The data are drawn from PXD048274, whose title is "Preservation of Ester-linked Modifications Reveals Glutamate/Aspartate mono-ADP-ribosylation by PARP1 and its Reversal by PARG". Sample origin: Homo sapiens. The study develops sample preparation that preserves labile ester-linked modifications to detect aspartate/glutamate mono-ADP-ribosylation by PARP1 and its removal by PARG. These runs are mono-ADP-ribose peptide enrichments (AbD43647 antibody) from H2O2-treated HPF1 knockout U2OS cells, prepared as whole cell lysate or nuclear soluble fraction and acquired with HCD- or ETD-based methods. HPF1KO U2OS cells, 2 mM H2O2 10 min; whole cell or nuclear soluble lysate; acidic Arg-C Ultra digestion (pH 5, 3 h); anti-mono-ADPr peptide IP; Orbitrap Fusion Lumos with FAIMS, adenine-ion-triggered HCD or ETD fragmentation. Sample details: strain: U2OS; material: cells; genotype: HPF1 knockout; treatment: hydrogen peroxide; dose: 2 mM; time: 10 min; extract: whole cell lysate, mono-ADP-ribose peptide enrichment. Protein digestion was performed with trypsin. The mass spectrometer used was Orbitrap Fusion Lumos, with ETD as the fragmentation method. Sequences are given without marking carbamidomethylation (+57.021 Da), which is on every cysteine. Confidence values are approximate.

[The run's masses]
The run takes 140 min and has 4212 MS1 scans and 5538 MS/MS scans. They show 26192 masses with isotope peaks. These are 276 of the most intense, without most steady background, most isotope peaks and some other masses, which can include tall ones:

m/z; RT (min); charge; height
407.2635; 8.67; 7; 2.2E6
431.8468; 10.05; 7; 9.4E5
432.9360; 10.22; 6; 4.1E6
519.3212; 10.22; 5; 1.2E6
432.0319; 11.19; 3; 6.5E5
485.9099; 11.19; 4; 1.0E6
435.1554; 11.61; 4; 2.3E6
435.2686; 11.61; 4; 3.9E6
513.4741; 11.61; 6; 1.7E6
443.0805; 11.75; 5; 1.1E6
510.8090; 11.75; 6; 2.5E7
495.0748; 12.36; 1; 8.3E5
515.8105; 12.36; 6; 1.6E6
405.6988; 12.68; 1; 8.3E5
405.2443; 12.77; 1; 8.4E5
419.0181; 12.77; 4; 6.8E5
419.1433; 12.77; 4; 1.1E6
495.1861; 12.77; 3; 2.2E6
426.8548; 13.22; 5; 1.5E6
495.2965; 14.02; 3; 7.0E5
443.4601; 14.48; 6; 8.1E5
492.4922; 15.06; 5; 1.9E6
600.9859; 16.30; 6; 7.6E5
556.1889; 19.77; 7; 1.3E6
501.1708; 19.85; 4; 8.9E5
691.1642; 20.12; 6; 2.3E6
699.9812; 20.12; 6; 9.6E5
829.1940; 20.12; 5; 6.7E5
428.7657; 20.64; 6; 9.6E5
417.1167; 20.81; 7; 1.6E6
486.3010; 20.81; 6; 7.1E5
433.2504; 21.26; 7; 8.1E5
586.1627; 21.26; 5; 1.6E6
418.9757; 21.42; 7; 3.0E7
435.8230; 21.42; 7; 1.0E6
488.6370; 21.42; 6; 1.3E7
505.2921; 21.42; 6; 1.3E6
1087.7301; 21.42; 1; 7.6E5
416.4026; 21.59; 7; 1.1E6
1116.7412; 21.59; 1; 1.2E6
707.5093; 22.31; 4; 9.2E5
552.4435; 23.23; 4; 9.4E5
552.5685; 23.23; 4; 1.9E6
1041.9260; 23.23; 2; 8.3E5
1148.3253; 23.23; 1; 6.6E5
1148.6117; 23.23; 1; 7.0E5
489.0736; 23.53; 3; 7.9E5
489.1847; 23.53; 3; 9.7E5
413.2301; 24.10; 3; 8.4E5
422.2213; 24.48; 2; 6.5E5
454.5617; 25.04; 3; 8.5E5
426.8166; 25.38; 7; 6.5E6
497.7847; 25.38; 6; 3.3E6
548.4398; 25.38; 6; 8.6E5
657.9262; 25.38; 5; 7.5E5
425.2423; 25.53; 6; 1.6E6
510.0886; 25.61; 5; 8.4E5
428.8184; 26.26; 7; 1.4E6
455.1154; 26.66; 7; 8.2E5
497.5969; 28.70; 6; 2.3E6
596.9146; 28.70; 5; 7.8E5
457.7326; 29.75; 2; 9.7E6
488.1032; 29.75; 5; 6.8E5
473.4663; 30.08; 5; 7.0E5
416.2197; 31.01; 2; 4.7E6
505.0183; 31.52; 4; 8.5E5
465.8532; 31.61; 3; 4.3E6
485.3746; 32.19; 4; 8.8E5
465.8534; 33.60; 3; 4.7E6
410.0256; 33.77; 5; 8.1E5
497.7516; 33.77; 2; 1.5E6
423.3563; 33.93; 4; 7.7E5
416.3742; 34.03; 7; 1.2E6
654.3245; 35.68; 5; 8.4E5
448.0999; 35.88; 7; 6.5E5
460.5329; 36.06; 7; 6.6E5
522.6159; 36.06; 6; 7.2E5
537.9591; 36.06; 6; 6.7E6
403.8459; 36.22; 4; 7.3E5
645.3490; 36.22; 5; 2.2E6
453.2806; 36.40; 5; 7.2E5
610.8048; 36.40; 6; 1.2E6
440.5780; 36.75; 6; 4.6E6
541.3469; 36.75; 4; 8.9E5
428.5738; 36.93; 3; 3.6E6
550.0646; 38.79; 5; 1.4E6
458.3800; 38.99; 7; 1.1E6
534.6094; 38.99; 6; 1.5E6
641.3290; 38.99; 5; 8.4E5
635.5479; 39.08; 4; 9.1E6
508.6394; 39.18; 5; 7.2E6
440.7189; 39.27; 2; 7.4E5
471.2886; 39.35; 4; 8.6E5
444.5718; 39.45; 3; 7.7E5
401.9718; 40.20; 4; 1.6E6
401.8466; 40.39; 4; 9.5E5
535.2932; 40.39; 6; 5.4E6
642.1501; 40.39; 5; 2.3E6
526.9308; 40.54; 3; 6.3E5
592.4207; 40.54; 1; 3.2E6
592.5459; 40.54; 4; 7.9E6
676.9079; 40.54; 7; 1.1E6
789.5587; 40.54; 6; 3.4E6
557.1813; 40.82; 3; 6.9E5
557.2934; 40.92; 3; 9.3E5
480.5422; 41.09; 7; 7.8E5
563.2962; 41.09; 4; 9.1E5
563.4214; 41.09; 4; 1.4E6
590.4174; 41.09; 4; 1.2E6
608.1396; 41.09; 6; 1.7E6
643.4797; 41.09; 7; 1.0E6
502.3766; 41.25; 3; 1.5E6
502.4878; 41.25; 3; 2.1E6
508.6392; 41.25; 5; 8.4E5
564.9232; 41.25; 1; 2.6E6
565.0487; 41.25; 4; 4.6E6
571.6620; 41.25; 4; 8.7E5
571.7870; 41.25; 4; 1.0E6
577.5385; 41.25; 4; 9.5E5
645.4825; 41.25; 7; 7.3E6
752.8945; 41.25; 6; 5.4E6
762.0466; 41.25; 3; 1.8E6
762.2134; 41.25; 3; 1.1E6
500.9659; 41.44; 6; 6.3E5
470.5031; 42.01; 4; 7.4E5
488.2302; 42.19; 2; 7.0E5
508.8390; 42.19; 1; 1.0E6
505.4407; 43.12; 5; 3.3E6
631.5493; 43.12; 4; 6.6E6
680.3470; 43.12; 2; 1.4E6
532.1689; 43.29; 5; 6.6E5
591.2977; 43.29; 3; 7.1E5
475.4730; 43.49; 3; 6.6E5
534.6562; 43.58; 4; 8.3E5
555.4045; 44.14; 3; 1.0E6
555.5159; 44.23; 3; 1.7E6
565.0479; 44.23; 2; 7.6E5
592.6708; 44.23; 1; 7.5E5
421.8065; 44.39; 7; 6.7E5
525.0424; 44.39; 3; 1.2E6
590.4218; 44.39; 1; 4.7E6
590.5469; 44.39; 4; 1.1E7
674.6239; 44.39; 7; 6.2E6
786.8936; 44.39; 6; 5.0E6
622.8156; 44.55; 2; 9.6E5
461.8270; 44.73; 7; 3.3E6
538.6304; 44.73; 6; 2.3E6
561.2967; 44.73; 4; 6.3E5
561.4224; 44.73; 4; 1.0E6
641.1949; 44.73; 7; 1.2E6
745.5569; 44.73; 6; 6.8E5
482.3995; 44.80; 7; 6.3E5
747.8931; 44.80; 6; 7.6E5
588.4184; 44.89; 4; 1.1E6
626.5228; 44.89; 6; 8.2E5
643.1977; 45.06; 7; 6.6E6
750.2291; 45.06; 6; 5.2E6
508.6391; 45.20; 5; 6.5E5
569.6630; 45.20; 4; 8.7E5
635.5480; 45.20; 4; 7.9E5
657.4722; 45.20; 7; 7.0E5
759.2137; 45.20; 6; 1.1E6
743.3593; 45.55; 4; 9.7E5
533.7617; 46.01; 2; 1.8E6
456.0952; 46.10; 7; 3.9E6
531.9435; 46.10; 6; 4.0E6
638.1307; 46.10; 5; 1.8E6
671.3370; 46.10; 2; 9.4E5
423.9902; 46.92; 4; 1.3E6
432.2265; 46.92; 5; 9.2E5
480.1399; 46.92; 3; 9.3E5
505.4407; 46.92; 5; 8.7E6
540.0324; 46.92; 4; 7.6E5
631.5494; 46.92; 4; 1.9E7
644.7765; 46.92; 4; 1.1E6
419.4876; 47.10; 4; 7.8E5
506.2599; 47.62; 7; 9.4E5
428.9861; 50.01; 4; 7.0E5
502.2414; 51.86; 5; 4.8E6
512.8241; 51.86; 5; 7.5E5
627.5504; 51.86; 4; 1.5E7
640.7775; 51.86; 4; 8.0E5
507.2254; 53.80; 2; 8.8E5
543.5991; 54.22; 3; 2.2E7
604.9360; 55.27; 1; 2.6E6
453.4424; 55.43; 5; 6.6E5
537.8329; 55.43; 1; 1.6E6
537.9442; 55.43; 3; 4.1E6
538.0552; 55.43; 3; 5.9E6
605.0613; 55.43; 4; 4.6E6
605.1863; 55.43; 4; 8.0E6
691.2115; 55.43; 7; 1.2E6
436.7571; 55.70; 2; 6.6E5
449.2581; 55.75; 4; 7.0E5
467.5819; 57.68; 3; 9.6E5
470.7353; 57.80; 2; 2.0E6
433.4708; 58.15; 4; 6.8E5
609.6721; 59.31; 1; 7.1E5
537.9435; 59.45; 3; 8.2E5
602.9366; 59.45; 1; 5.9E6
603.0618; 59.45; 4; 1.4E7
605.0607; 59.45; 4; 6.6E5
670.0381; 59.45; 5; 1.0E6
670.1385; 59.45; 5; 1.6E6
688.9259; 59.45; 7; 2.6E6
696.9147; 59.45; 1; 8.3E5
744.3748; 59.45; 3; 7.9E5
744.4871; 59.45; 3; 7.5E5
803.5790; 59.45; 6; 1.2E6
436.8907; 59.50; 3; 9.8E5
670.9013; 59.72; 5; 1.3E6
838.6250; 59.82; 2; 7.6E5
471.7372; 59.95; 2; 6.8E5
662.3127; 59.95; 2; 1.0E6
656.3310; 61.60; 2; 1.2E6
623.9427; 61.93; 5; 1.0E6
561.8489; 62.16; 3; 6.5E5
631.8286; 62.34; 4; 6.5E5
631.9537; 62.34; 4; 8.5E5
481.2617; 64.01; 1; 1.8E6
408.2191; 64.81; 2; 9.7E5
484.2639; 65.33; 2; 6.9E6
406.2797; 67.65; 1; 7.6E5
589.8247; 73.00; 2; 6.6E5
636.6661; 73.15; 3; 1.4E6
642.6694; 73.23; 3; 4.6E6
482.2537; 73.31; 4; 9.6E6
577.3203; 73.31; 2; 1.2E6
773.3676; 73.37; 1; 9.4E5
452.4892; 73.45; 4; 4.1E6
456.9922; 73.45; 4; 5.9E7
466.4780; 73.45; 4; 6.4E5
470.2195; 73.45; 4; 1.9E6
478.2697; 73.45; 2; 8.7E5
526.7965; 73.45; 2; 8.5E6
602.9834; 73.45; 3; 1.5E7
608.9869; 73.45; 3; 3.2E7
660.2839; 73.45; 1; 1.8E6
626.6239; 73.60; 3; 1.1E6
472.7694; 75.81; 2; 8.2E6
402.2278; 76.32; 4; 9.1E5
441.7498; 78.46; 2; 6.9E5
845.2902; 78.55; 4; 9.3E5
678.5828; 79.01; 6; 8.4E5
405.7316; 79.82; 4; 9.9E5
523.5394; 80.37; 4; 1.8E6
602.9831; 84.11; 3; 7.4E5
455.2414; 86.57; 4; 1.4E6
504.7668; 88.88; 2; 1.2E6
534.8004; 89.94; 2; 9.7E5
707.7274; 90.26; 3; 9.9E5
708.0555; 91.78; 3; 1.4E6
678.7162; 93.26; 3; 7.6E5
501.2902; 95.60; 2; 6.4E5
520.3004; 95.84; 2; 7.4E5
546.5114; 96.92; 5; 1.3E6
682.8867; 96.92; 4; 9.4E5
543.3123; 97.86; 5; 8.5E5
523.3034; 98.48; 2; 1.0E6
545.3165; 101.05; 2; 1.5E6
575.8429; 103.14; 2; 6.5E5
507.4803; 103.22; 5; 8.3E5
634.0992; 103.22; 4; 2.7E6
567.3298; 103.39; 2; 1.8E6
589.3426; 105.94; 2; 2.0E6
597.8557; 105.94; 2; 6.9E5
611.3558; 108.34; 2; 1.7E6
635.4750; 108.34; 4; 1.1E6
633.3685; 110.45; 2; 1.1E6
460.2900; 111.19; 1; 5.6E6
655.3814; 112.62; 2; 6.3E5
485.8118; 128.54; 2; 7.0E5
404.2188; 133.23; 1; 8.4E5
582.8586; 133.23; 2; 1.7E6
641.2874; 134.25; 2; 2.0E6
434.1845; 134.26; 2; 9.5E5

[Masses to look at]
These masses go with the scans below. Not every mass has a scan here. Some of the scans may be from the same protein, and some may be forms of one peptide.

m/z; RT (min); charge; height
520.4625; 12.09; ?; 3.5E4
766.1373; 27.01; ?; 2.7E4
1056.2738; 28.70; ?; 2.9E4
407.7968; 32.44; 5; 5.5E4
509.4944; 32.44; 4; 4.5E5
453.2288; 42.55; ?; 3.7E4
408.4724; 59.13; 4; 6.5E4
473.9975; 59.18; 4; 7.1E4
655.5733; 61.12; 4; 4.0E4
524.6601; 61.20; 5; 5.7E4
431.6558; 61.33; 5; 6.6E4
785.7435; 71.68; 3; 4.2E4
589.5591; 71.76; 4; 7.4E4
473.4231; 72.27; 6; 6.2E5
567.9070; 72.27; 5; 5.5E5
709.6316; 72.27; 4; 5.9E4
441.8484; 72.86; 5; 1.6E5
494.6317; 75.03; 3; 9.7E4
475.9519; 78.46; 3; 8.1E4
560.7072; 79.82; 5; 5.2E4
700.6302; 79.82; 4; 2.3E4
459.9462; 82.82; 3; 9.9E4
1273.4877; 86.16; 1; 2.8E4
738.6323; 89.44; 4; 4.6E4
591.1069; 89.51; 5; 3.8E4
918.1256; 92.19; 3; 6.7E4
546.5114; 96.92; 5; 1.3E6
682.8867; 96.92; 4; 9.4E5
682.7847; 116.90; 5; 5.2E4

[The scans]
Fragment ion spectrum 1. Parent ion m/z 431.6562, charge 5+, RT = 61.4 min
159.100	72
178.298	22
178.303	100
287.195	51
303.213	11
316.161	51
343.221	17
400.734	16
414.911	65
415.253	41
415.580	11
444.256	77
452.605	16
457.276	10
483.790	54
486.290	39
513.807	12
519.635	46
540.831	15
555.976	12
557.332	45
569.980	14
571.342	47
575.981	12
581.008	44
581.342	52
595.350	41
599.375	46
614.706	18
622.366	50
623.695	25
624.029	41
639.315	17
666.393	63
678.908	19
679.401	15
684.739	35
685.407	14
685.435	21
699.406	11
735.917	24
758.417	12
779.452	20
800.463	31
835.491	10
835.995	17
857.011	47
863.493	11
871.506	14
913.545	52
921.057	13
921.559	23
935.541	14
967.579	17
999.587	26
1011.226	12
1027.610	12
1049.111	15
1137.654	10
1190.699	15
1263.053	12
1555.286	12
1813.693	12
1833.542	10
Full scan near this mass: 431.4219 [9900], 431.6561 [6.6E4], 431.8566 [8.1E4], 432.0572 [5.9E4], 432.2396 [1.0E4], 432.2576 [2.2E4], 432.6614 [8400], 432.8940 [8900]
Proposed peptides:
1) SNPKLKDLYIRPNIAQKR, near certain, 99%
Source protein: FACT complex subunit SPT16 (SUPT16H, Q9Y5B9)
Peak annotations: 303.213 (y2), 159.100 (z1), 287.195 (z2), 415.253 (z3), 486.290 (z4), 599.375 (z5), 483.790 (z8 2+), 414.911 (z10 3+), 452.605 (z11 3+), 735.917 (z12 2+), 571.342 (z14 3+), 316.161 (c3), 444.256 (c4), 685.435 (c6), 343.221 (c6 2+), 800.463 (c7), 400.734 (c7 2+), 913.545 (c8), 457.276 (c8 2+), 595.350 (c10 2+), 519.635 (c13 3+), 835.491 (c14 2+), 581.008 (c15 3+), 623.695 (c16 3+), 666.393 (c17 3+), 967.579 (z8+H), 581.342 (c15 3+ 13C), 624.029 (c16 3+ 13C), 835.995 (c14 2+ 13C)

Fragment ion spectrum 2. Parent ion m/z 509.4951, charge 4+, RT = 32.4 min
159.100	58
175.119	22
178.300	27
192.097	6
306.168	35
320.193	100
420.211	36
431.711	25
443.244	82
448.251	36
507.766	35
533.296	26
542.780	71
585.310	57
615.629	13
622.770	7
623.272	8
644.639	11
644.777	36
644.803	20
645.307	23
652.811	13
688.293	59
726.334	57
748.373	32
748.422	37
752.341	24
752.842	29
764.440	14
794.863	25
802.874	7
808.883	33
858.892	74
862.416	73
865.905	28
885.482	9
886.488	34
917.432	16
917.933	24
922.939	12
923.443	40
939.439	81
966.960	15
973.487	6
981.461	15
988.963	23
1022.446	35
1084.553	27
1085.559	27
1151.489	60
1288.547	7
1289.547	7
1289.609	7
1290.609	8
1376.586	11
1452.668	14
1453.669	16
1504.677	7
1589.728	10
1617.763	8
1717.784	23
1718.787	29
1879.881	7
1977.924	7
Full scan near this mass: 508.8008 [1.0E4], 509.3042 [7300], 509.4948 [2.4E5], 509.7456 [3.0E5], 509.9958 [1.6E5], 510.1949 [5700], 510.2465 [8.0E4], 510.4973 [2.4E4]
Proposed peptides:
1) SSKQHYNCEHSKINFR, near certain, 99%
Source protein: Serpin H1 (SERPINH1, P50454)
Peak annotations: 175.119 (y1), 764.440 (y6), 159.100 (z1), 306.168 (z2), 420.211 (z3), 533.296 (z4), 748.422 (z6), 885.482 (z7), 443.244 (z7 2+), 507.766 (z8 2+), 644.803 (z10 2+), 726.334 (z11 2+), 794.863 (z12 2+), 858.892 (z13 2+), 922.939 (z14 2+), 615.629 (z14 3+), 644.639 (z15 3+), 192.097 (c2), 320.193 (c3), 448.251 (c4), 585.310 (c5), 748.373 (c6), 862.416 (c7), 431.711 (c7 2+), 1022.446 (c8), 1151.489 (c9), 1288.547 (c10), 644.777 (c10 2+), 688.293 (c11 2+), 752.341 (c12 2+), 808.883 (c13 2+), 865.905 (c14 2+), 939.439 (c15 2+), 886.488 (z7+H), 1289.609 (z10+H), 1452.668 (z11+H), 1589.728 (z12+H), 1717.784 (z13+H), 645.307 (z10 2+ 13C), 752.842 (c12 2+ 13C), 1289.547 (c10 13C), 1290.609 (z10+H 13C), 1453.669 (z11+H 13C), 1718.787 (z13+H 13C)

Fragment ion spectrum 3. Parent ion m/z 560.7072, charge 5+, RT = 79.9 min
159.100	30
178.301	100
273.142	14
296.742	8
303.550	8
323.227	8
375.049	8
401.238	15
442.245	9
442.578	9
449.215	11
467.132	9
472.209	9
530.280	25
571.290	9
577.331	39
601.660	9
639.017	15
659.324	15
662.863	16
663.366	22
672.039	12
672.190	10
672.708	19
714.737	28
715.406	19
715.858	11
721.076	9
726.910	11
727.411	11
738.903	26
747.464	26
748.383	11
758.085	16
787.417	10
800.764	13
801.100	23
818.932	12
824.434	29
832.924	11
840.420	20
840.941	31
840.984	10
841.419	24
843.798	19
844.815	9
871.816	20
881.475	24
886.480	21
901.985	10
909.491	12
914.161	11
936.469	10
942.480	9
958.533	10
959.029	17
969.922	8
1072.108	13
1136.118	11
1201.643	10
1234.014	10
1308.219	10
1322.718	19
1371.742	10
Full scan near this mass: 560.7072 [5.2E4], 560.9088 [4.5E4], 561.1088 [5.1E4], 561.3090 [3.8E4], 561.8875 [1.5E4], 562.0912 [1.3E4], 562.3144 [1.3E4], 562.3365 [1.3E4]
Proposed peptides:
1) NGYPIPQVIWYKNGRPLKEEKNR, near certain, 99%
Source protein: Cell surface glycoprotein MUC18 (MCAM, P43121)
Peak annotations: 159.100 (z1), 273.142 (z2), 401.238 (z3), 530.280 (z4), 659.324 (z5), 577.331 (z9 2+), 662.863 (z11 2+), 442.245 (z11 3+), 726.910 (z12 2+), 639.017 (z15 3+), 449.215 (c4), 886.480 (c8), 738.903 (c12 2+), 824.434 (c14 2+), 672.039 (c17 3+), 714.737 (c18 3+), 1136.118 (c19 2+), 800.764 (c20 3+), 881.475 (c22 3+), 442.578 (z11 3+ 13C), 663.366 (z11 2+ 13C), 727.411 (z12 2+ 13C), 801.100 (c20 3+ 13C)

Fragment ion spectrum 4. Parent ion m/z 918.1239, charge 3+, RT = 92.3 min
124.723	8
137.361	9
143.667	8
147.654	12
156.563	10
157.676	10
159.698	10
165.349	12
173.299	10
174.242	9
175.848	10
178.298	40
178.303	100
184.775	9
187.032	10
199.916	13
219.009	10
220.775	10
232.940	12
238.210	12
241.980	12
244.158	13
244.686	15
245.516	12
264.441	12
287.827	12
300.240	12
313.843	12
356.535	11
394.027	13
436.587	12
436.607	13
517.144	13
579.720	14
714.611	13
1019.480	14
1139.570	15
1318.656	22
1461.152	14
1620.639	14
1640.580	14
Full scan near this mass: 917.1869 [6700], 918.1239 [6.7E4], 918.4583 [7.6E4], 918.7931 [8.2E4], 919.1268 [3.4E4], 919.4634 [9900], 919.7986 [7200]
Proposed peptides: none found

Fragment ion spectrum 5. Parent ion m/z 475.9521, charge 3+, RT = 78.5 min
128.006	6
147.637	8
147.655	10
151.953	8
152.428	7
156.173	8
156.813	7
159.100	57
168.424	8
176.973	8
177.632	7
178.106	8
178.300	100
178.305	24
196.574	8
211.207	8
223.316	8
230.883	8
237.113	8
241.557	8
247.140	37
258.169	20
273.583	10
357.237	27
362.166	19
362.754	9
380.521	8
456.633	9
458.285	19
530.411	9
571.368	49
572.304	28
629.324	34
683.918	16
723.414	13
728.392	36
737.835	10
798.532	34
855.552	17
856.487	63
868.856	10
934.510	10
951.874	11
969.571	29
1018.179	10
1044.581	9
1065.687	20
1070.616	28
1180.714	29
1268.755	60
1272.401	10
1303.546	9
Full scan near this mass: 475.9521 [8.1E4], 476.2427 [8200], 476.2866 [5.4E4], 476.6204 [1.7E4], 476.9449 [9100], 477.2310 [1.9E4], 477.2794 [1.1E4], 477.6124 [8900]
Proposed peptides:
1) TQDLPGVKLTVVR, near certain, 99%
Source protein: Small ribosomal subunit protein uS12m (MRPS12, O15235)
Peak annotations: 159.100 (z1), 258.169 (z2), 357.237 (z3), 458.285 (z4), 571.368 (z5), 798.532 (z7), 855.552 (z8), 1065.687 (z10), 1180.714 (z11), 247.140 (c2), 362.166 (c3), 572.304 (c5), 629.324 (c6), 728.392 (c7), 856.487 (c8), 969.571 (c9), 1070.616 (c10), 1268.755 (c12)

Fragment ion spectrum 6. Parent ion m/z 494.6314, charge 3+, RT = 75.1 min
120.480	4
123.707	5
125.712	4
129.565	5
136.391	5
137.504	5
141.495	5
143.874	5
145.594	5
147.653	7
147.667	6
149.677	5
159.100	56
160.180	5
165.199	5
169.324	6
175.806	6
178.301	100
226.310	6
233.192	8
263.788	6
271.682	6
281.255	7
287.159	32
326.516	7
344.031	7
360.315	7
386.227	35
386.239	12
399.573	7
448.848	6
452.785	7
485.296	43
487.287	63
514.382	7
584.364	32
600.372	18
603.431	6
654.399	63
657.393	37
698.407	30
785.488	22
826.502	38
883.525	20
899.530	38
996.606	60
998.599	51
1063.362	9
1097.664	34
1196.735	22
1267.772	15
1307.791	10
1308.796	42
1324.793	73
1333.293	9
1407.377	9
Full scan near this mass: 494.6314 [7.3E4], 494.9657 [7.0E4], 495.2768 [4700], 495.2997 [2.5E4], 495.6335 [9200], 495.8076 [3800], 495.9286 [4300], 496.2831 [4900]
Proposed peptides:
1) TGIPTLGKNVVVAGR, near certain, 99%
Source protein: Bifunctional methylenetetrahydrofolate dehydrogenase/cyclohydrolase, mitochondrial (MTHFD2, P13995)
Peak annotations: 159.100 (z1), 287.159 (z3), 386.227 (z4), 485.296 (z5), 584.364 (z6), 698.407 (z7), 826.502 (z8), 883.525 (z9), 996.606 (z10), 1307.791 (z13), 654.399 (z13 2+), 386.239 (c4), 487.287 (c5), 600.372 (c6), 657.393 (c7), 785.488 (c8), 899.530 (c9), 998.599 (c10), 1097.664 (c11), 1196.735 (c12), 1267.772 (c13), 1324.793 (c14), 1308.796 (z13+H)

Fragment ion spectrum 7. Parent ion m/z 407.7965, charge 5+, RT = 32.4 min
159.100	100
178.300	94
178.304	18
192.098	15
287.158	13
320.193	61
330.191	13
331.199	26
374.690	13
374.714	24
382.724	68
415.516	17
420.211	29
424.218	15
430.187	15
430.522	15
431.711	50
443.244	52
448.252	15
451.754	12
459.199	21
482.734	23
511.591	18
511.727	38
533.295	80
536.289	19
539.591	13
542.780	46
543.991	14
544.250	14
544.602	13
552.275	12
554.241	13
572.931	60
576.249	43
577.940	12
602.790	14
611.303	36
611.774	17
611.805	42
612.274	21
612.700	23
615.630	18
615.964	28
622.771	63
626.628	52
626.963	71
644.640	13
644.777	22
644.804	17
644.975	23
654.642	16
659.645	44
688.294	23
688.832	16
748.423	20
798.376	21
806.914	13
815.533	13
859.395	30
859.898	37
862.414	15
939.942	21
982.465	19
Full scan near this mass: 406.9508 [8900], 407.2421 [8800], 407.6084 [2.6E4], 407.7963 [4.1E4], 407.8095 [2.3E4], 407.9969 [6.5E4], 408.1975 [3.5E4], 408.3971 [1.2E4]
Same neutral mass as scan 2, at another charge and at about the same time. Recurring here: scan 2's z1, z3, z4, z6, z7 2+, z10 2+, z14 3+ and z15 3+.
Proposed peptides:
1) SSKQHYNCEHSKINFR, near certain, 99%
Source protein: Serpin H1 (SERPINH1, P50454)
Peak annotations: 159.100 (z1), 420.211 (z3), 533.295 (z4), 331.199 (z5 2+), 748.423 (z6), 374.714 (z6 2+), 443.244 (z7 2+), 644.804 (z10 2+), 572.931 (z13 3+), 615.630 (z14 3+), 644.640 (z15 3+), 192.098 (c2), 320.193 (c3), 448.252 (c4), 374.690 (c6 2+), 862.414 (c7), 431.711 (c7 2+), 511.727 (c8 2+), 576.249 (c9 2+), 644.777 (c10 2+), 430.187 (c10 3+), 688.294 (c11 2+), 459.199 (c11 3+), 539.591 (c13 3+), 626.628 (c15 3+), 430.522 (c10 3+ 13C), 615.964 (z14 3+ 13C), 626.963 (c15 3+ 13C), 644.975 (z15 3+ 13C)

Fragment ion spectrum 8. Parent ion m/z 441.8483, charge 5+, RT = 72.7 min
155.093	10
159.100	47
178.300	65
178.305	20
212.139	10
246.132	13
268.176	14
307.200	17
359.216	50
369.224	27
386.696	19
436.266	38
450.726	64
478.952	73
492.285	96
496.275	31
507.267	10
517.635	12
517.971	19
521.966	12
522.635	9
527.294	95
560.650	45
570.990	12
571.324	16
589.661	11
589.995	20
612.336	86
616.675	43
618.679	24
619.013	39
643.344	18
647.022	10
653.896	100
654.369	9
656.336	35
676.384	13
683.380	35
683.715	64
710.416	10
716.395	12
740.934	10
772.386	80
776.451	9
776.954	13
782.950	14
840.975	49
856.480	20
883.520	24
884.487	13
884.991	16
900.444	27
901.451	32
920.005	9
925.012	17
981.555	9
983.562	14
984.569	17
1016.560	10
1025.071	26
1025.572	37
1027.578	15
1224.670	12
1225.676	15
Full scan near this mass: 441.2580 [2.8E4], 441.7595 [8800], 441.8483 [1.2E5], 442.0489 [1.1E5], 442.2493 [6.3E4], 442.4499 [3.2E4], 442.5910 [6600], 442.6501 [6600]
Proposed peptides:
1) HLTASEAKKLPIQEFHLSR, near certain, 99%
Source protein: Flap endonuclease 1 (FEN1, P39748)
Peak annotations: 159.100 (z1), 246.132 (z2), 359.216 (z3), 496.275 (z4), 643.344 (z5), 772.386 (z6), 386.696 (z6 2+), 900.444 (z7), 450.726 (z7 2+), 507.267 (z8 2+), 612.336 (z10 2+), 676.384 (z11 2+), 517.635 (z13 3+), 560.650 (z14 3+), 589.661 (z15 3+), 647.022 (z17 3+), 155.093 (c1), 268.176 (c2), 369.224 (c3), 527.294 (c5), 656.336 (c6), 983.562 (c9), 492.285 (c9 2+), 653.896 (c12 2+), 436.266 (c12 3+), 478.952 (c13 3+), 521.966 (c14 3+), 570.990 (c15 3+), 616.675 (c16 3+), 654.369 (c17 3+), 683.380 (c18 3+), 901.451 (z7+H), 1224.670 (z10+H), 517.971 (z13 3+ 13C), 571.324 (c15 3+ 13C), 589.995 (z15 3+ 13C), 683.715 (c18 3+ 13C), 984.569 (c9 13C), 1225.676 (z10+H 13C)

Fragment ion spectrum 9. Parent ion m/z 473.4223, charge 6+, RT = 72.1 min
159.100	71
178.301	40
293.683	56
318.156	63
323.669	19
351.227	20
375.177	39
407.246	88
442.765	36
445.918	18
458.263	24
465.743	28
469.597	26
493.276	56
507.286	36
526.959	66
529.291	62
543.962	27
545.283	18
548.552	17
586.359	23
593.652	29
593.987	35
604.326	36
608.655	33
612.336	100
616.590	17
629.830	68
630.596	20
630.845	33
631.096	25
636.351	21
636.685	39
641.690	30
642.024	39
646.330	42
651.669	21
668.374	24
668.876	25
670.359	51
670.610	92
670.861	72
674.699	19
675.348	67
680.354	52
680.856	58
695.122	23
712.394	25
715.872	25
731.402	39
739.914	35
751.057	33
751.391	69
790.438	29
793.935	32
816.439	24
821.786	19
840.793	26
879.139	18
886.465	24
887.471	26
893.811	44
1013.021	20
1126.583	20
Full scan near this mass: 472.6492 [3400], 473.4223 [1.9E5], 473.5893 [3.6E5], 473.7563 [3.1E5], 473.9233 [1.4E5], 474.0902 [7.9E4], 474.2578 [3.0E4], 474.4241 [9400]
Proposed peptides:
1) HYGGLTGLNKAETAAKHGEAQVKIWR, near certain, 99%
Source protein: Probable phosphoglycerate mutase 4 (PGAM4, Q8N0Y7) (or a close relative)
Peak annotations: 159.100 (z1), 458.263 (z3), 586.359 (z4), 293.683 (z4 2+), 407.246 (z6 2+), 442.765 (z7 2+), 507.286 (z8 2+), 604.326 (z10 2+), 668.374 (z11 2+), 445.918 (z11 3+), 469.597 (z12 3+), 493.276 (z13 3+), 526.959 (z14 3+), 593.652 (z16 3+), 636.351 (z17 3+), 318.156 (c2), 375.177 (c3), 545.283 (c5), 646.330 (c6), 323.669 (c6 2+), 816.439 (c8), 465.743 (c9 2+), 629.830 (c12 2+), 680.354 (c13 2+), 715.872 (c14 2+), 751.391 (c15 2+), 543.962 (c16 3+), 608.655 (c18 3+), 651.669 (c19 3+), 675.348 (c20 3+), 751.057 (c22 3+), 593.987 (z16 3+ 13C), 636.685 (z17 3+ 13C), 668.876 (z11 2+ 13C), 680.856 (c13 2+ 13C)

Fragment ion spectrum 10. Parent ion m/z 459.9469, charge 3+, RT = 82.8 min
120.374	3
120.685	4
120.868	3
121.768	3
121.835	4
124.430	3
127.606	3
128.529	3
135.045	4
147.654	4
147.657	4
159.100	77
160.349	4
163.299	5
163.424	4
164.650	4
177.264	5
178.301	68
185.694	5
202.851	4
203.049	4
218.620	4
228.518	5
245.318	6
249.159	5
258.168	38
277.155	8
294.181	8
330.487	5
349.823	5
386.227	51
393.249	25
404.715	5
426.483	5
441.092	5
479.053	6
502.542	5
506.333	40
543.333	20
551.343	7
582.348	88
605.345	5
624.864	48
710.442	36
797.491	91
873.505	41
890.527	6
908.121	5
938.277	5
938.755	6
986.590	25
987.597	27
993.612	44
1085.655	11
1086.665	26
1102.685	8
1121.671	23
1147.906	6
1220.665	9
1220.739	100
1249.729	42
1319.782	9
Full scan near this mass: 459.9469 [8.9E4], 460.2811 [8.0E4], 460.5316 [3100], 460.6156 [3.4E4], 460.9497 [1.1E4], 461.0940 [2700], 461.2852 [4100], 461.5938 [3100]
Proposed peptides:
1) LYVIYKVPQVR, near certain, 99%
Source protein: U2 small nuclear ribonucleoprotein A' (SNRPA1, P09661)
Peak annotations: 159.100 (z1), 258.168 (z2), 386.227 (z3), 582.348 (z5), 710.442 (z6), 873.505 (z7), 986.590 (z8), 1085.655 (z9), 543.333 (z9 2+), 624.864 (z10 2+), 294.181 (c2), 393.249 (c3), 506.333 (c4), 797.491 (c6), 993.612 (c8), 1121.671 (c9), 1220.739 (c10), 987.597 (z8+H), 1086.665 (z9+H), 1249.729 (z10+H)

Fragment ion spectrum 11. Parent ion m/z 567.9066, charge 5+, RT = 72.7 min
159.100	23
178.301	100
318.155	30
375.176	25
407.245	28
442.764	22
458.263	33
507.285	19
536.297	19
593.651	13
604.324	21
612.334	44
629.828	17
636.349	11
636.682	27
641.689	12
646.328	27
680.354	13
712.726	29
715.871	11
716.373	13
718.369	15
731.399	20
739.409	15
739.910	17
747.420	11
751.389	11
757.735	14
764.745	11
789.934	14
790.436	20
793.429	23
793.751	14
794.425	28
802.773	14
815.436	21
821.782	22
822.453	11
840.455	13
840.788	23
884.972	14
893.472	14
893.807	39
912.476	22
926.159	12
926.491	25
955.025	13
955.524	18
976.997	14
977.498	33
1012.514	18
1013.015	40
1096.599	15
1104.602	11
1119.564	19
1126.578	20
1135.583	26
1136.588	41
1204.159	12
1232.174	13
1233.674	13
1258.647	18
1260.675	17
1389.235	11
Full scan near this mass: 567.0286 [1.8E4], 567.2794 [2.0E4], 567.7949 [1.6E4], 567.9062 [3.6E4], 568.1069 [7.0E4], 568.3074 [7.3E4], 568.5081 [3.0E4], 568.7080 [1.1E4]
The same neutral mass as scan 9, at another charge. Shared peaks include that scan's z1, z3, z6 2+, z7 2+, z8 2+, z10 2+, z16 3+ and z17 3+.
Proposed peptides:
1) HYGGLTGLNKAETAAKHGEAQVKIWR, near certain, 99%
Source protein: Probable phosphoglycerate mutase 4 (PGAM4, Q8N0Y7) (or a close relative)
Peak annotations: 159.100 (z1), 458.263 (z3), 407.245 (z6 2+), 442.764 (z7 2+), 507.285 (z8 2+), 604.324 (z10 2+), 739.409 (z13 2+), 789.934 (z14 2+), 593.651 (z16 3+), 636.349 (z17 3+), 764.745 (z21 3+), 840.455 (z24 3+), 318.155 (c2), 375.176 (c3), 646.328 (c6), 1258.647 (c12), 629.828 (c12 2+), 680.354 (c13 2+), 715.871 (c14 2+), 751.389 (c15 2+), 815.436 (c16 2+), 912.476 (c18 2+), 976.997 (c19 2+), 1012.514 (c20 2+), 793.751 (c23 3+), 893.472 (c25 3+), 716.373 (c14 2+ 13C), 739.910 (z13 2+ 13C), 790.436 (z14 2+ 13C), 840.788 (z24 3+ 13C), 893.807 (c25 3+ 13C), 977.498 (c19 2+ 13C), 1013.015 (c20 2+ 13C)

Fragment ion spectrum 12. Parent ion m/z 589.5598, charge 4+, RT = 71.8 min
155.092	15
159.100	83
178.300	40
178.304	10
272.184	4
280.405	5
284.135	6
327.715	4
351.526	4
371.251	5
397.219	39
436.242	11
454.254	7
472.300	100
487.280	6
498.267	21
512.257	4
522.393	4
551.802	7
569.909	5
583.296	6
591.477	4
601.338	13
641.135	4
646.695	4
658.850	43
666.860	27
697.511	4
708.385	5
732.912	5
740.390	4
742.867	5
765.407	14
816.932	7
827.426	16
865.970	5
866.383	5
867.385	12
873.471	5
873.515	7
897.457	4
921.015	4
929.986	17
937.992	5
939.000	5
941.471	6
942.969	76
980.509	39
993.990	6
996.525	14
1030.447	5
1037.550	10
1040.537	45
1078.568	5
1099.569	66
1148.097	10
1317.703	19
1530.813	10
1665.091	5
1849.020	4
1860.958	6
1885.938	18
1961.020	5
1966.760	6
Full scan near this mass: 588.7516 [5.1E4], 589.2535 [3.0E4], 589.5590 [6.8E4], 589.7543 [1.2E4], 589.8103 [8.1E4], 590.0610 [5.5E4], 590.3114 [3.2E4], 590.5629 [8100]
Proposed peptides:
1) HELTEISNVDVETQSGKTVIR, near certain, 99%
Source protein: Neuroblast differentiation-associated protein AHNAK (AHNAK, Q09666)
Peak annotations: 159.100 (z1), 272.184 (z2), 371.251 (z3), 472.300 (z4), 487.280 (z9 2+), 551.802 (z10 2+), 601.338 (z11 2+), 658.850 (z12 2+), 708.385 (z13 2+), 765.407 (z14 2+), 929.986 (z17 2+), 980.509 (z18 2+), 155.092 (c1), 284.135 (c2), 397.219 (c3), 498.267 (c4), 740.390 (c6), 827.426 (c7), 941.471 (c8), 1040.537 (c9), 742.867 (c13 2+), 942.969 (c17 2+), 1099.569 (c20 2+), 873.515 (z8+H), 1317.703 (z12+H), 1530.813 (z14+H), 1961.020 (z18+H)

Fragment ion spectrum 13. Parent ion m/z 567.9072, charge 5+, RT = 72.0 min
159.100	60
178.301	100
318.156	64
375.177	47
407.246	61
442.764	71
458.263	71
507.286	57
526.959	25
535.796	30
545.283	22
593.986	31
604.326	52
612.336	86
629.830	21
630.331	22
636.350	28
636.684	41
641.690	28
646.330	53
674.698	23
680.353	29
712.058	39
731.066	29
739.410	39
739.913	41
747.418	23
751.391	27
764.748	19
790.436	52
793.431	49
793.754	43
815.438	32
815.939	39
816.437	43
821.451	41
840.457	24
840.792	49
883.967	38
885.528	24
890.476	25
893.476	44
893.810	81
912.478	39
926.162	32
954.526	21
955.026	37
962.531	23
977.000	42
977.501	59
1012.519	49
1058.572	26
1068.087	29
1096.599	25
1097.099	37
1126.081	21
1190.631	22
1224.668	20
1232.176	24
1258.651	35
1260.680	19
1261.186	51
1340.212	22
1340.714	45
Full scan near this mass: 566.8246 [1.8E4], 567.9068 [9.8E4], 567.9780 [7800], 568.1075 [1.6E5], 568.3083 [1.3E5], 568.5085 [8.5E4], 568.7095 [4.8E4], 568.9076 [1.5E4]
Same precursor as scan 11. Recurring here: scan 11's z6 2+, z7 2+, z8 2+, z10 2+, z13 2+, z17 3+, z21 3+ and z24 3+.
Proposed peptides:
1) HYGGLTGLNKAETAAKHGEAQVKIWR, near certain, 99%
Source protein: Probable phosphoglycerate mutase 4 (PGAM4, Q8N0Y7) (or a close relative)
Peak annotations: 159.100 (z1), 458.263 (z3), 407.246 (z6 2+), 442.764 (z7 2+), 507.286 (z8 2+), 535.796 (z9 2+), 604.326 (z10 2+), 739.410 (z13 2+), 526.959 (z14 3+), 636.350 (z17 3+), 712.058 (z19 3+), 731.066 (z20 3+), 764.748 (z21 3+), 821.451 (z23 3+), 840.457 (z24 3+), 318.156 (c2), 375.177 (c3), 545.283 (c5), 646.330 (c6), 816.437 (c8), 1058.572 (c10), 1258.651 (c12), 629.830 (c12 2+), 680.353 (c13 2+), 751.391 (c15 2+), 815.438 (c16 2+), 883.967 (c17 2+), 912.478 (c18 2+), 977.000 (c19 2+), 1012.519 (c20 2+), 1126.081 (c22 2+), 793.754 (c23 3+), 893.476 (c25 3+), 885.528 (z7+H), 630.331 (c12 2+ 13C), 636.684 (z17 3+ 13C), 739.913 (z13 2+ 13C), 815.939 (c16 2+ 13C), 840.792 (z24 3+ 13C), 893.810 (c25 3+ 13C), 977.501 (c19 2+ 13C)

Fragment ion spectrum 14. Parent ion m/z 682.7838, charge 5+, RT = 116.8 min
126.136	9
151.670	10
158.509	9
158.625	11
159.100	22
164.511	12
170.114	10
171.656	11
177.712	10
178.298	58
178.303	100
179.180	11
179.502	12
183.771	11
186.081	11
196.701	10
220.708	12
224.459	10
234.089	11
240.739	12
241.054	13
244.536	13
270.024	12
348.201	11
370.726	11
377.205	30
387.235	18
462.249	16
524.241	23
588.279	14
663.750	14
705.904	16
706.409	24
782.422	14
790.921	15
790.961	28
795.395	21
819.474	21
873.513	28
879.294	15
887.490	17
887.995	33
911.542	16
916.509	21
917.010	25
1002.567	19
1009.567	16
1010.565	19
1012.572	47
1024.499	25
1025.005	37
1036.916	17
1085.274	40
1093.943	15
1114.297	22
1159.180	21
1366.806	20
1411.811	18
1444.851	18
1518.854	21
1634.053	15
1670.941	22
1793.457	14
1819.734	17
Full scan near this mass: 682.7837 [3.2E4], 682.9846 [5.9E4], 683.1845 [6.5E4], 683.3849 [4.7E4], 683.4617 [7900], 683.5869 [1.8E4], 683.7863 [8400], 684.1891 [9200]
Proposed peptides:
1) GALQNIIPASTGAAKAVGKVIPELNGKLTGM[+15.9949]AFR, very likely, 90%
Source protein: Glyceraldehyde-3-phosphate dehydrogenase (GAPDH, P04406)
Peak annotations: 159.100 (z1), 377.205 (z3), 524.241 (z4), 795.395 (z7), 462.249 (z8 2+), 887.490 (z16 2+), 387.235 (c4), 705.904 (c15 2+), 790.961 (c17 2+), 819.474 (c18 2+), 1159.180 (c24 2+), 706.409 (c15 2+ 13C), 887.995 (z16 2+ 13C)

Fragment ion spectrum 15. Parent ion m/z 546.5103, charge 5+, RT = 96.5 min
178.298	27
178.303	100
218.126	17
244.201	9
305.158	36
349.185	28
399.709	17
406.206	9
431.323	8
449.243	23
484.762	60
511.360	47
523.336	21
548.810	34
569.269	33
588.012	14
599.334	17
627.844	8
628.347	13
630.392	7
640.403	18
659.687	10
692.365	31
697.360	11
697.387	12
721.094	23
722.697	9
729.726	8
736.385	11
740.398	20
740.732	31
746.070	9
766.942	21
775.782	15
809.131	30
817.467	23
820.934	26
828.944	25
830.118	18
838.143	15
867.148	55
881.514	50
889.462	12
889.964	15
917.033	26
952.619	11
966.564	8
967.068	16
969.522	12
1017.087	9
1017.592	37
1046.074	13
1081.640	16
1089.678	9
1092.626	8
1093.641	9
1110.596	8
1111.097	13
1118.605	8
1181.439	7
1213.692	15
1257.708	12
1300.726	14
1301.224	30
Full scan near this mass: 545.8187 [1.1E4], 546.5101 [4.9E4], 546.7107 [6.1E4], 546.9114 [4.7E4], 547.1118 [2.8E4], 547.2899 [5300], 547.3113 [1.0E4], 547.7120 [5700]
Proposed peptides:
1) LLLPGELAKHAVSEGTKAVTKYTSSK, near certain, 99%
Source protein: Histone H2B type 1-D (H2BC5, P58876) (or a close relative)
Peak annotations: 218.126 (z2), 305.158 (z3), 406.206 (z4), 569.269 (z5), 697.360 (z6), 349.185 (z6 2+), 399.709 (z7 2+), 449.243 (z8 2+), 484.762 (z9 2+), 548.810 (z10 2+), 599.334 (z11 2+), 627.844 (z12 2+), 692.365 (z13 2+), 820.934 (z16 2+), 889.462 (z17 2+), 659.687 (z19 3+), 697.387 (z20 3+), 740.398 (z21 3+), 244.201 (c2), 511.360 (c5), 640.403 (c6), 952.619 (c9), 1089.678 (c10), 630.392 (c12 2+), 766.942 (c15 2+), 817.467 (c16 2+), 881.514 (c17 2+), 588.012 (c17 3+), 917.033 (c18 2+), 966.564 (c19 2+), 1017.087 (c20 2+), 721.094 (c21 3+), 809.131 (c23 3+), 838.143 (c24 3+), 867.148 (c25 3+), 969.522 (z9+H), 740.732 (z21 3+ 13C), 889.964 (z17 2+ 13C), 967.068 (c19 2+ 13C)

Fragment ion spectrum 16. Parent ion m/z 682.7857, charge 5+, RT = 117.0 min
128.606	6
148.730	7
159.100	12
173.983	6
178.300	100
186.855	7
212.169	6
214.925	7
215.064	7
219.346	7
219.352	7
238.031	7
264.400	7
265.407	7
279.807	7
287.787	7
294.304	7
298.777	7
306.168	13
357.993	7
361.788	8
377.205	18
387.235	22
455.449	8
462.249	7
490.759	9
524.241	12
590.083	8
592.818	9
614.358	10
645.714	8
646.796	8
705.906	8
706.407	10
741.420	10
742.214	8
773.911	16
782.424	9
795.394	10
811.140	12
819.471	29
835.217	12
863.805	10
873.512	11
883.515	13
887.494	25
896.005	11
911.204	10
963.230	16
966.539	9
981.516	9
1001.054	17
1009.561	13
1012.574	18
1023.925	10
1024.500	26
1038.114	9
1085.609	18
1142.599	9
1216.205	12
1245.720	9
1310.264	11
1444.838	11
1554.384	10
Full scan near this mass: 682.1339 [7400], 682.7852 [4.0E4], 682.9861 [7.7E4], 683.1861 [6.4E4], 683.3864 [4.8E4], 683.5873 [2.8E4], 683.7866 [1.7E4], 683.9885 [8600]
Same precursor as scan 14 and at about the same time. The peaks in common include scan 14's c15 2+, c18 2+, z1, z3, z4, z7, z8 2+ and z16 2+.
Proposed peptides:
1) GALQNIIPASTGAAKAVGKVIPELNGKLTGM[+15.9949]AFR, very likely, 90%
Source protein: Glyceraldehyde-3-phosphate dehydrogenase (GAPDH, P04406)
Peak annotations: 159.100 (z1), 306.168 (z2), 377.205 (z3), 524.241 (z4), 795.394 (z7), 462.249 (z8 2+), 490.759 (z9 2+), 773.911 (z14 2+), 887.494 (z16 2+), 1001.054 (z19 2+), 387.235 (c4), 614.358 (c6), 705.906 (c15 2+), 741.420 (c16 2+), 819.471 (c18 2+), 883.515 (c19 2+), 1038.114 (c22 2+), 1216.205 (c25 2+), 811.140 (c25 3+), 963.230 (c30 3+), 981.516 (z9+H), 706.407 (c15 2+ 13C)

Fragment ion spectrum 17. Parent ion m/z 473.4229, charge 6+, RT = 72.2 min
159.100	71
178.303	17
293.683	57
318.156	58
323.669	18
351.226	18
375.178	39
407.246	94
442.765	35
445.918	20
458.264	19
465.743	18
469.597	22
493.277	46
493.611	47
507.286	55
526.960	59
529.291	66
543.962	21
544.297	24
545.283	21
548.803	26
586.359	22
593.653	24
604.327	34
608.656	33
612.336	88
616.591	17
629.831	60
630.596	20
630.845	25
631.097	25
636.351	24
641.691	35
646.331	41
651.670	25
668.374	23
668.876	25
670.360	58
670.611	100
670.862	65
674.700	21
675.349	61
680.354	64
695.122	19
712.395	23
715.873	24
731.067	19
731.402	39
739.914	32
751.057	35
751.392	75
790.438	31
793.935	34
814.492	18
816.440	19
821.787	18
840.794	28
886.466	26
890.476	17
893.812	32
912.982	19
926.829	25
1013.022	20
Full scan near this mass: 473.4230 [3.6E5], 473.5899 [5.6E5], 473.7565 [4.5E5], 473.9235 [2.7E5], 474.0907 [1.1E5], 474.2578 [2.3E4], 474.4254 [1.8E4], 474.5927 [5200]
The same neutral mass as scan 11, at another charge and at about the same time. Shared peaks include scan 11's z1, z3, z6 2+, z7 2+, z8 2+, z10 2+, z16 3+ and z17 3+.
Proposed peptides:
1) HYGGLTGLNKAETAAKHGEAQVKIWR, near certain, 99%
Source protein: Probable phosphoglycerate mutase 4 (PGAM4, Q8N0Y7) (or a close relative)
Peak annotations: 159.100 (z1), 458.264 (z3), 586.359 (z4), 293.683 (z4 2+), 407.246 (z6 2+), 442.765 (z7 2+), 507.286 (z8 2+), 604.327 (z10 2+), 668.374 (z11 2+), 445.918 (z11 3+), 469.597 (z12 3+), 493.277 (z13 3+), 526.960 (z14 3+), 593.653 (z16 3+), 636.351 (z17 3+), 731.067 (z20 3+), 318.156 (c2), 375.178 (c3), 545.283 (c5), 646.331 (c6), 323.669 (c6 2+), 816.440 (c8), 465.743 (c9 2+), 629.831 (c12 2+), 680.354 (c13 2+), 715.873 (c14 2+), 751.392 (c15 2+), 543.962 (c16 3+), 608.656 (c18 3+), 651.670 (c19 3+), 675.349 (c20 3+), 751.057 (c22 3+), 814.492 (z6+H), 493.611 (z13 3+ 13C), 544.297 (c16 3+ 13C), 668.876 (z11 2+ 13C), 731.402 (z20 3+ 13C)

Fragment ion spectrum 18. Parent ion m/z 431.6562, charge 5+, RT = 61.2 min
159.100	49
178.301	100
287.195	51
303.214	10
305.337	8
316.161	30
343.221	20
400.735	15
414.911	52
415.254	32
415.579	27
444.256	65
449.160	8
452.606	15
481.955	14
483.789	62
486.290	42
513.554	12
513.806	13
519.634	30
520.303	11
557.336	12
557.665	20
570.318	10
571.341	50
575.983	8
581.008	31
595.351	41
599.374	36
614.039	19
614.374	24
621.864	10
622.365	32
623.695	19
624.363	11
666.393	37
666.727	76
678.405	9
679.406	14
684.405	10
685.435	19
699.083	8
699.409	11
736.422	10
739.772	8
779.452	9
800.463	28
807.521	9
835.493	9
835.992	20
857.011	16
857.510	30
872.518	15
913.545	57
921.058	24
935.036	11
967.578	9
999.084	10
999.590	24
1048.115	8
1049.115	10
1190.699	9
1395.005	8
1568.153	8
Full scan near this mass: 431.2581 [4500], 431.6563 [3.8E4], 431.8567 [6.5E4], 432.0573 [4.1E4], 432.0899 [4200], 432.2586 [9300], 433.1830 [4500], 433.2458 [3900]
Same precursor as scan 1 and at about the same time. Recurring here: scan 1's z2, z3, z4, z5, z8 2+, z10 3+, z11 3+ and z14 3+.
Proposed peptides:
1) SNPKLKDLYIRPNIAQKR, near certain, 99%
Source protein: FACT complex subunit SPT16 (SUPT16H, Q9Y5B9)
Peak annotations: 303.214 (y2), 159.100 (z1), 287.195 (z2), 415.254 (z3), 486.290 (z4), 599.374 (z5), 483.789 (z8 2+), 621.864 (z10 2+), 414.911 (z10 3+), 678.405 (z11 2+), 452.606 (z11 3+), 571.341 (z14 3+), 614.039 (z15 3+), 684.405 (z17 3+), 316.161 (c3), 444.256 (c4), 557.336 (c5), 685.435 (c6), 343.221 (c6 2+), 800.463 (c7), 400.735 (c7 2+), 913.545 (c8), 595.351 (c10 2+), 519.634 (c13 3+), 835.493 (c14 2+), 581.008 (c15 3+), 935.036 (c16 2+), 623.695 (c16 3+), 999.084 (c17 2+), 666.393 (c17 3+), 967.578 (z8+H), 614.374 (z15 3+ 13C), 666.727 (c17 3+ 13C), 999.590 (c17 2+ 13C)

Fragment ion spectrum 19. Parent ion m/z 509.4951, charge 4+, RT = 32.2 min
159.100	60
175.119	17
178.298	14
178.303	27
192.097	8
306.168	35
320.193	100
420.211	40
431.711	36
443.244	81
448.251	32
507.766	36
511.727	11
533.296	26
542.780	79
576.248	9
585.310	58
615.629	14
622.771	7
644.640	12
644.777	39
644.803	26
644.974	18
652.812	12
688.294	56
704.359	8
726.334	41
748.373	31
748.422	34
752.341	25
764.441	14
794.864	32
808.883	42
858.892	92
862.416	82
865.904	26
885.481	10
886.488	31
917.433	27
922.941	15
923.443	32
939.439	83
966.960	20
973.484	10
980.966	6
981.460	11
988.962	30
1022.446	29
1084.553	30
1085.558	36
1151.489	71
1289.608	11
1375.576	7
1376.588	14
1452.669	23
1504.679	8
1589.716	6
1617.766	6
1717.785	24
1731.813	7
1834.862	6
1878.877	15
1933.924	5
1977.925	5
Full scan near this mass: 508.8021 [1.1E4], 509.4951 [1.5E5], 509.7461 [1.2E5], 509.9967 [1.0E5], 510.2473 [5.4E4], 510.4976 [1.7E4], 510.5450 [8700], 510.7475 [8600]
The same precursor as scan 2 and at about the same time. Recurring here: scan 2's z8 2+, z10 2+, z11 2+, z12 2+, z13 2+, z14 2+, z14 3+ and z15 3+.
Proposed peptides:
1) SSKQHYNCEHSKINFR, near certain, 99%
Source protein: Serpin H1 (SERPINH1, P50454)
Peak annotations: 175.119 (y1), 764.441 (y6), 159.100 (z1), 306.168 (z2), 420.211 (z3), 533.296 (z4), 748.422 (z6), 885.481 (z7), 443.244 (z7 2+), 507.766 (z8 2+), 644.803 (z10 2+), 726.334 (z11 2+), 794.864 (z12 2+), 858.892 (z13 2+), 922.941 (z14 2+), 615.629 (z14 3+), 644.640 (z15 3+), 192.097 (c2), 320.193 (c3), 448.251 (c4), 585.310 (c5), 748.373 (c6), 862.416 (c7), 431.711 (c7 2+), 1022.446 (c8), 511.727 (c8 2+), 1151.489 (c9), 576.248 (c9 2+), 644.777 (c10 2+), 1375.576 (c11), 688.294 (c11 2+), 752.341 (c12 2+), 808.883 (c13 2+), 865.904 (c14 2+), 939.439 (c15 2+), 886.488 (z7+H), 1289.608 (z10+H), 1452.669 (z11+H), 1589.716 (z12+H), 1717.785 (z13+H), 644.974 (z15 3+ 13C), 923.443 (z14 2+ 13C)

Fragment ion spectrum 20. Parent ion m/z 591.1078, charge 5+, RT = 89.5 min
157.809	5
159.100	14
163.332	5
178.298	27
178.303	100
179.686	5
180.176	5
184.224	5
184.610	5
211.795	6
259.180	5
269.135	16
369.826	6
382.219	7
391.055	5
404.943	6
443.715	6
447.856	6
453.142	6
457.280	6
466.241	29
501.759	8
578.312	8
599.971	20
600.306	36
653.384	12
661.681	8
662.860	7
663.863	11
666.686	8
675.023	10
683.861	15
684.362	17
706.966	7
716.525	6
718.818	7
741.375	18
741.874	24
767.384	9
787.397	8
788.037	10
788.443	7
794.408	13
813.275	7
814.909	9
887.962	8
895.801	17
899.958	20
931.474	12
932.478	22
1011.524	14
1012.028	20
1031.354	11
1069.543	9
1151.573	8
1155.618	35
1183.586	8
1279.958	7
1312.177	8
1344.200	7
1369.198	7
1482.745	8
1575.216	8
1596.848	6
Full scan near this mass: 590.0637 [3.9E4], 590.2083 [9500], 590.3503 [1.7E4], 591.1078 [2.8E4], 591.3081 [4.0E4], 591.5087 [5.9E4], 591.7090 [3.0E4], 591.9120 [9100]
Proposed peptides:
1) HNLITEM[+15.9949]VALNPDFKPPADYKPPATR, very likely, 90%
Source protein: Splicing factor 1 (SF1, Q15637)
Peak annotations: 159.100 (z1), 653.384 (z6), 931.474 (z8), 466.241 (z8 2+), 501.759 (z9 2+), 662.860 (z12 2+), 599.971 (z16 3+), 269.135 (c2), 382.219 (c3), 1155.618 (c10), 578.312 (c10 2+), 683.861 (c12 2+), 741.375 (c13 2+), 814.909 (c14 2+), 1011.524 (c18 2+), 767.384 (c20 3+), 932.478 (z8+H), 600.306 (z16 3+ 13C), 684.362 (c12 2+ 13C), 741.874 (c13 2+ 13C), 1012.028 (c18 2+ 13C)

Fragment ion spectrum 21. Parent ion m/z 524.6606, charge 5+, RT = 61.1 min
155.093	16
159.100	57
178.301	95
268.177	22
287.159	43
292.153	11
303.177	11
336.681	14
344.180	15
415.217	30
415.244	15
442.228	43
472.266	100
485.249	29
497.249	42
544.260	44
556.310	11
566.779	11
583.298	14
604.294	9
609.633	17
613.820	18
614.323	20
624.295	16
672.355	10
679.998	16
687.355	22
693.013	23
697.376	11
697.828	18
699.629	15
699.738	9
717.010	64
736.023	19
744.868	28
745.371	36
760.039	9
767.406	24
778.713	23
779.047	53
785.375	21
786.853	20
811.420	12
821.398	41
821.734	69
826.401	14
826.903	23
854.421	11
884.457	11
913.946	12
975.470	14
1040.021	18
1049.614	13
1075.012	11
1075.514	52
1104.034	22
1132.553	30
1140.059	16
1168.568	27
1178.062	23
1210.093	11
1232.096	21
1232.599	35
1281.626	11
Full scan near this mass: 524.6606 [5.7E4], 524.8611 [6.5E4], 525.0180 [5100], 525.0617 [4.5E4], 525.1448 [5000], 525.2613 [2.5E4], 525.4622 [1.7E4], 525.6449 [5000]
Proposed peptides:
1) HLFGQPNSAYDFKTNNPKEAGQR, near certain, 99%
Source protein: Structural maintenance of chromosomes protein 2 (SMC2, O95347)
Peak annotations: 303.177 (y2), 159.100 (z1), 287.159 (z2), 344.180 (z3), 415.217 (z4), 544.260 (z5), 672.355 (z6), 336.681 (z6 2+), 442.228 (z8 2+), 613.820 (z11 2+), 687.355 (z12 2+), 744.868 (z13 2+), 826.401 (z14 2+), 1075.012 (z19 2+), 717.010 (z19 3+), 155.093 (c1), 268.177 (c2), 415.244 (c3), 472.266 (c4), 697.376 (c6), 811.420 (c7), 485.249 (c9 2+), 1132.553 (c10), 566.779 (c10 2+), 624.295 (c11 2+), 697.828 (c12 2+), 693.013 (c18 3+), 736.023 (c19 3+), 778.713 (c21 3+), 821.398 (c22 3+), 884.457 (z8+H), 614.323 (z11 2+ 13C), 745.371 (z13 2+ 13C), 779.047 (c21 3+ 13C), 821.734 (c22 3+ 13C), 826.903 (z14 2+ 13C)

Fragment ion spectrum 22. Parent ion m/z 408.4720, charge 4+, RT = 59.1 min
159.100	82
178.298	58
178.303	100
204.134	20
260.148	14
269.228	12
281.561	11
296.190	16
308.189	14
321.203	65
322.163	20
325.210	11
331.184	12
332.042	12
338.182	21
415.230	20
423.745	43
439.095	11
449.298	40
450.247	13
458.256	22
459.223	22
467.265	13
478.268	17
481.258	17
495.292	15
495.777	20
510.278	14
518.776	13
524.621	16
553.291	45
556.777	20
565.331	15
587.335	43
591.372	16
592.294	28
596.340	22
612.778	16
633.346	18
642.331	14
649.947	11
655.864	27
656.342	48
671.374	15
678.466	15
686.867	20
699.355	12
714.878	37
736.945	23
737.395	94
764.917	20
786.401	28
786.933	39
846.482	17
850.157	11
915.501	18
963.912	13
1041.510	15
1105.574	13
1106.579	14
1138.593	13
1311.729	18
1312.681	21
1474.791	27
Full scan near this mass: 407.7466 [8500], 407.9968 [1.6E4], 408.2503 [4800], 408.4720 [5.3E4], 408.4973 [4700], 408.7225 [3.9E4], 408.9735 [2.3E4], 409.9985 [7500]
Proposed peptides:
1) SVYKTHIDVIHYR, near certain, 99%
Source protein: DNA replication licensing factor MCM4 (MCM4, P33991)
Peak annotations: 338.182 (y2), 915.501 (y7), 159.100 (z1), 322.163 (z2), 459.223 (z3), 671.374 (z5), 786.401 (z6), 450.247 (z7 2+), 518.776 (z8 2+), 633.346 (z10 2+), 714.878 (z11 2+), 204.134 (c2), 495.292 (c4), 596.340 (c5), 846.482 (c7), 423.745 (c7 2+), 481.258 (c8 2+), 587.335 (c10 2+), 655.864 (c11 2+), 737.395 (c12 2+), 1138.593 (z9+H)

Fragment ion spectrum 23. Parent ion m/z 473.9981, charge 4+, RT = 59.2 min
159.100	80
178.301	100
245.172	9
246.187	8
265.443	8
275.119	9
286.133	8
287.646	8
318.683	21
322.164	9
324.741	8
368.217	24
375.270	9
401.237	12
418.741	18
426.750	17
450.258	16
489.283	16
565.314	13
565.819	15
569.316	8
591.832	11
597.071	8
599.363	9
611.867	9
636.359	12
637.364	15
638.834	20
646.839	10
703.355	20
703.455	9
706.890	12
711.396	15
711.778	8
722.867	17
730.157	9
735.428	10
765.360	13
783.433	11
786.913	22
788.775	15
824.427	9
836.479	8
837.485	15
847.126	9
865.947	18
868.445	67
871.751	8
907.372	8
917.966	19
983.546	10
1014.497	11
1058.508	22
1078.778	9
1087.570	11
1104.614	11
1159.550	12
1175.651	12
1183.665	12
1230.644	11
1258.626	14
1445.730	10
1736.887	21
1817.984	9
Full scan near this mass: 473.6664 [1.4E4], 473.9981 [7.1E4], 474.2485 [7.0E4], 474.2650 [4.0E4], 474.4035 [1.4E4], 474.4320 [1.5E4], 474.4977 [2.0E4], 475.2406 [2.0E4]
Proposed peptides:
1) FVPQEM[+15.9949]GVHTVSVKYR, near certain, 99%
Source protein: Filamin-B (FLNB, O75369)
Peak annotations: 159.100 (z1), 322.164 (z2), 450.258 (z3), 636.359 (z5), 318.683 (z5 2+), 735.428 (z6), 368.217 (z6 2+), 836.479 (z7), 418.741 (z7 2+), 565.314 (z10 2+), 638.834 (z11 2+), 703.355 (z12 2+), 489.283 (c4), 765.360 (c6), 1058.508 (c9), 1159.550 (c10), 1258.626 (c11), 722.867 (c13 2+), 786.913 (c14 2+), 868.445 (c15 2+), 637.364 (z5+H), 837.485 (z7+H), 565.819 (z10 2+ 13C)

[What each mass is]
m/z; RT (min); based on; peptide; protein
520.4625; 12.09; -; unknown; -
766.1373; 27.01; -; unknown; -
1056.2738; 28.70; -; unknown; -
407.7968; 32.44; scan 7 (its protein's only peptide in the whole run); SSKQHYNCEHSKINFR; SERPINH1 (rests on one peptide)
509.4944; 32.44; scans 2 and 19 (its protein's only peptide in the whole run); SSKQHYNCEHSKINFR; SERPINH1 (rests on one peptide)
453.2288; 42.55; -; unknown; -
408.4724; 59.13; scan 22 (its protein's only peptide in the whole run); SVYKTHIDVIHYR; MCM4 (rests on one peptide)
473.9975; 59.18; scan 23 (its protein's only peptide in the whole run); FVPQEM[+15.9949]GVHTVSVKYR; FLNB (rests on one peptide)
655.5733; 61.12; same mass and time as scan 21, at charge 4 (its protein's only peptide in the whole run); HLFGQPNSAYDFKTNNPKEAGQR; SMC2 (rests on one peptide)
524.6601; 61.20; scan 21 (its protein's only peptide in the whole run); HLFGQPNSAYDFKTNNPKEAGQR; SMC2 (rests on one peptide)
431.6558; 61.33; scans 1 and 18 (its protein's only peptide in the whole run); SNPKLKDLYIRPNIAQKR; SUPT16H (rests on one peptide)
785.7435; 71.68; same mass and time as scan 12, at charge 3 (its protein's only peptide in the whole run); HELTEISNVDVETQSGKTVIR; AHNAK (rests on one peptide)
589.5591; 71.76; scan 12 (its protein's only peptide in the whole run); HELTEISNVDVETQSGKTVIR; AHNAK (rests on one peptide)
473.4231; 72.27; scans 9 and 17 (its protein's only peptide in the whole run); HYGGLTGLNKAETAAKHGEAQVKIWR; PGAM4 (or a close relative) (rests on one peptide)
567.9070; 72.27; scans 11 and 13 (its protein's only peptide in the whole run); HYGGLTGLNKAETAAKHGEAQVKIWR; PGAM4 (or a close relative) (rests on one peptide)
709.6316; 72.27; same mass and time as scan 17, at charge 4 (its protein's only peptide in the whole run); HYGGLTGLNKAETAAKHGEAQVKIWR; PGAM4 (or a close relative) (rests on one peptide)
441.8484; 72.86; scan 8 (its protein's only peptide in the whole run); HLTASEAKKLPIQEFHLSR; FEN1 (rests on one peptide)
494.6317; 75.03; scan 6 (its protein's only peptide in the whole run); TGIPTLGKNVVVAGR; MTHFD2 (rests on one peptide)
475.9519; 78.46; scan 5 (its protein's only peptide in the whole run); TQDLPGVKLTVVR; MRPS12 (rests on one peptide)
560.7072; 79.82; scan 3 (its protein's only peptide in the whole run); NGYPIPQVIWYKNGRPLKEEKNR; MCAM (rests on one peptide)
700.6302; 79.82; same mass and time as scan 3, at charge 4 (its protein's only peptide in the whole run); NGYPIPQVIWYKNGRPLKEEKNR; MCAM (rests on one peptide)
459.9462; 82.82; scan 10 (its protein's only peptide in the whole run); LYVIYKVPQVR; SNRPA1 (rests on one peptide)
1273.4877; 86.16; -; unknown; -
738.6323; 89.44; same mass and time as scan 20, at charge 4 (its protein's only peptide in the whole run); HNLITEM[+15.9949]VALNPDFKPPADYKPPATR; SF1 (rests on one peptide)
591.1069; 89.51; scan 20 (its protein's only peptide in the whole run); HNLITEM[+15.9949]VALNPDFKPPADYKPPATR; SF1 (rests on one peptide)
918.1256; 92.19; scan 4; unknown; -
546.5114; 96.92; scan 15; LLLPGELAKHAVSEGTKAVTKYTSSK; H2BC5 (or a close relative)
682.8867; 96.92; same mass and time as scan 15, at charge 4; LLLPGELAKHAVSEGTKAVTKYTSSK; H2BC5 (or a close relative)
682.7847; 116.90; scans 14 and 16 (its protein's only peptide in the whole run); GALQNIIPASTGAAKAVGKVIPELNGKLTGM[+15.9949]AFR; GAPDH (rests on one peptide)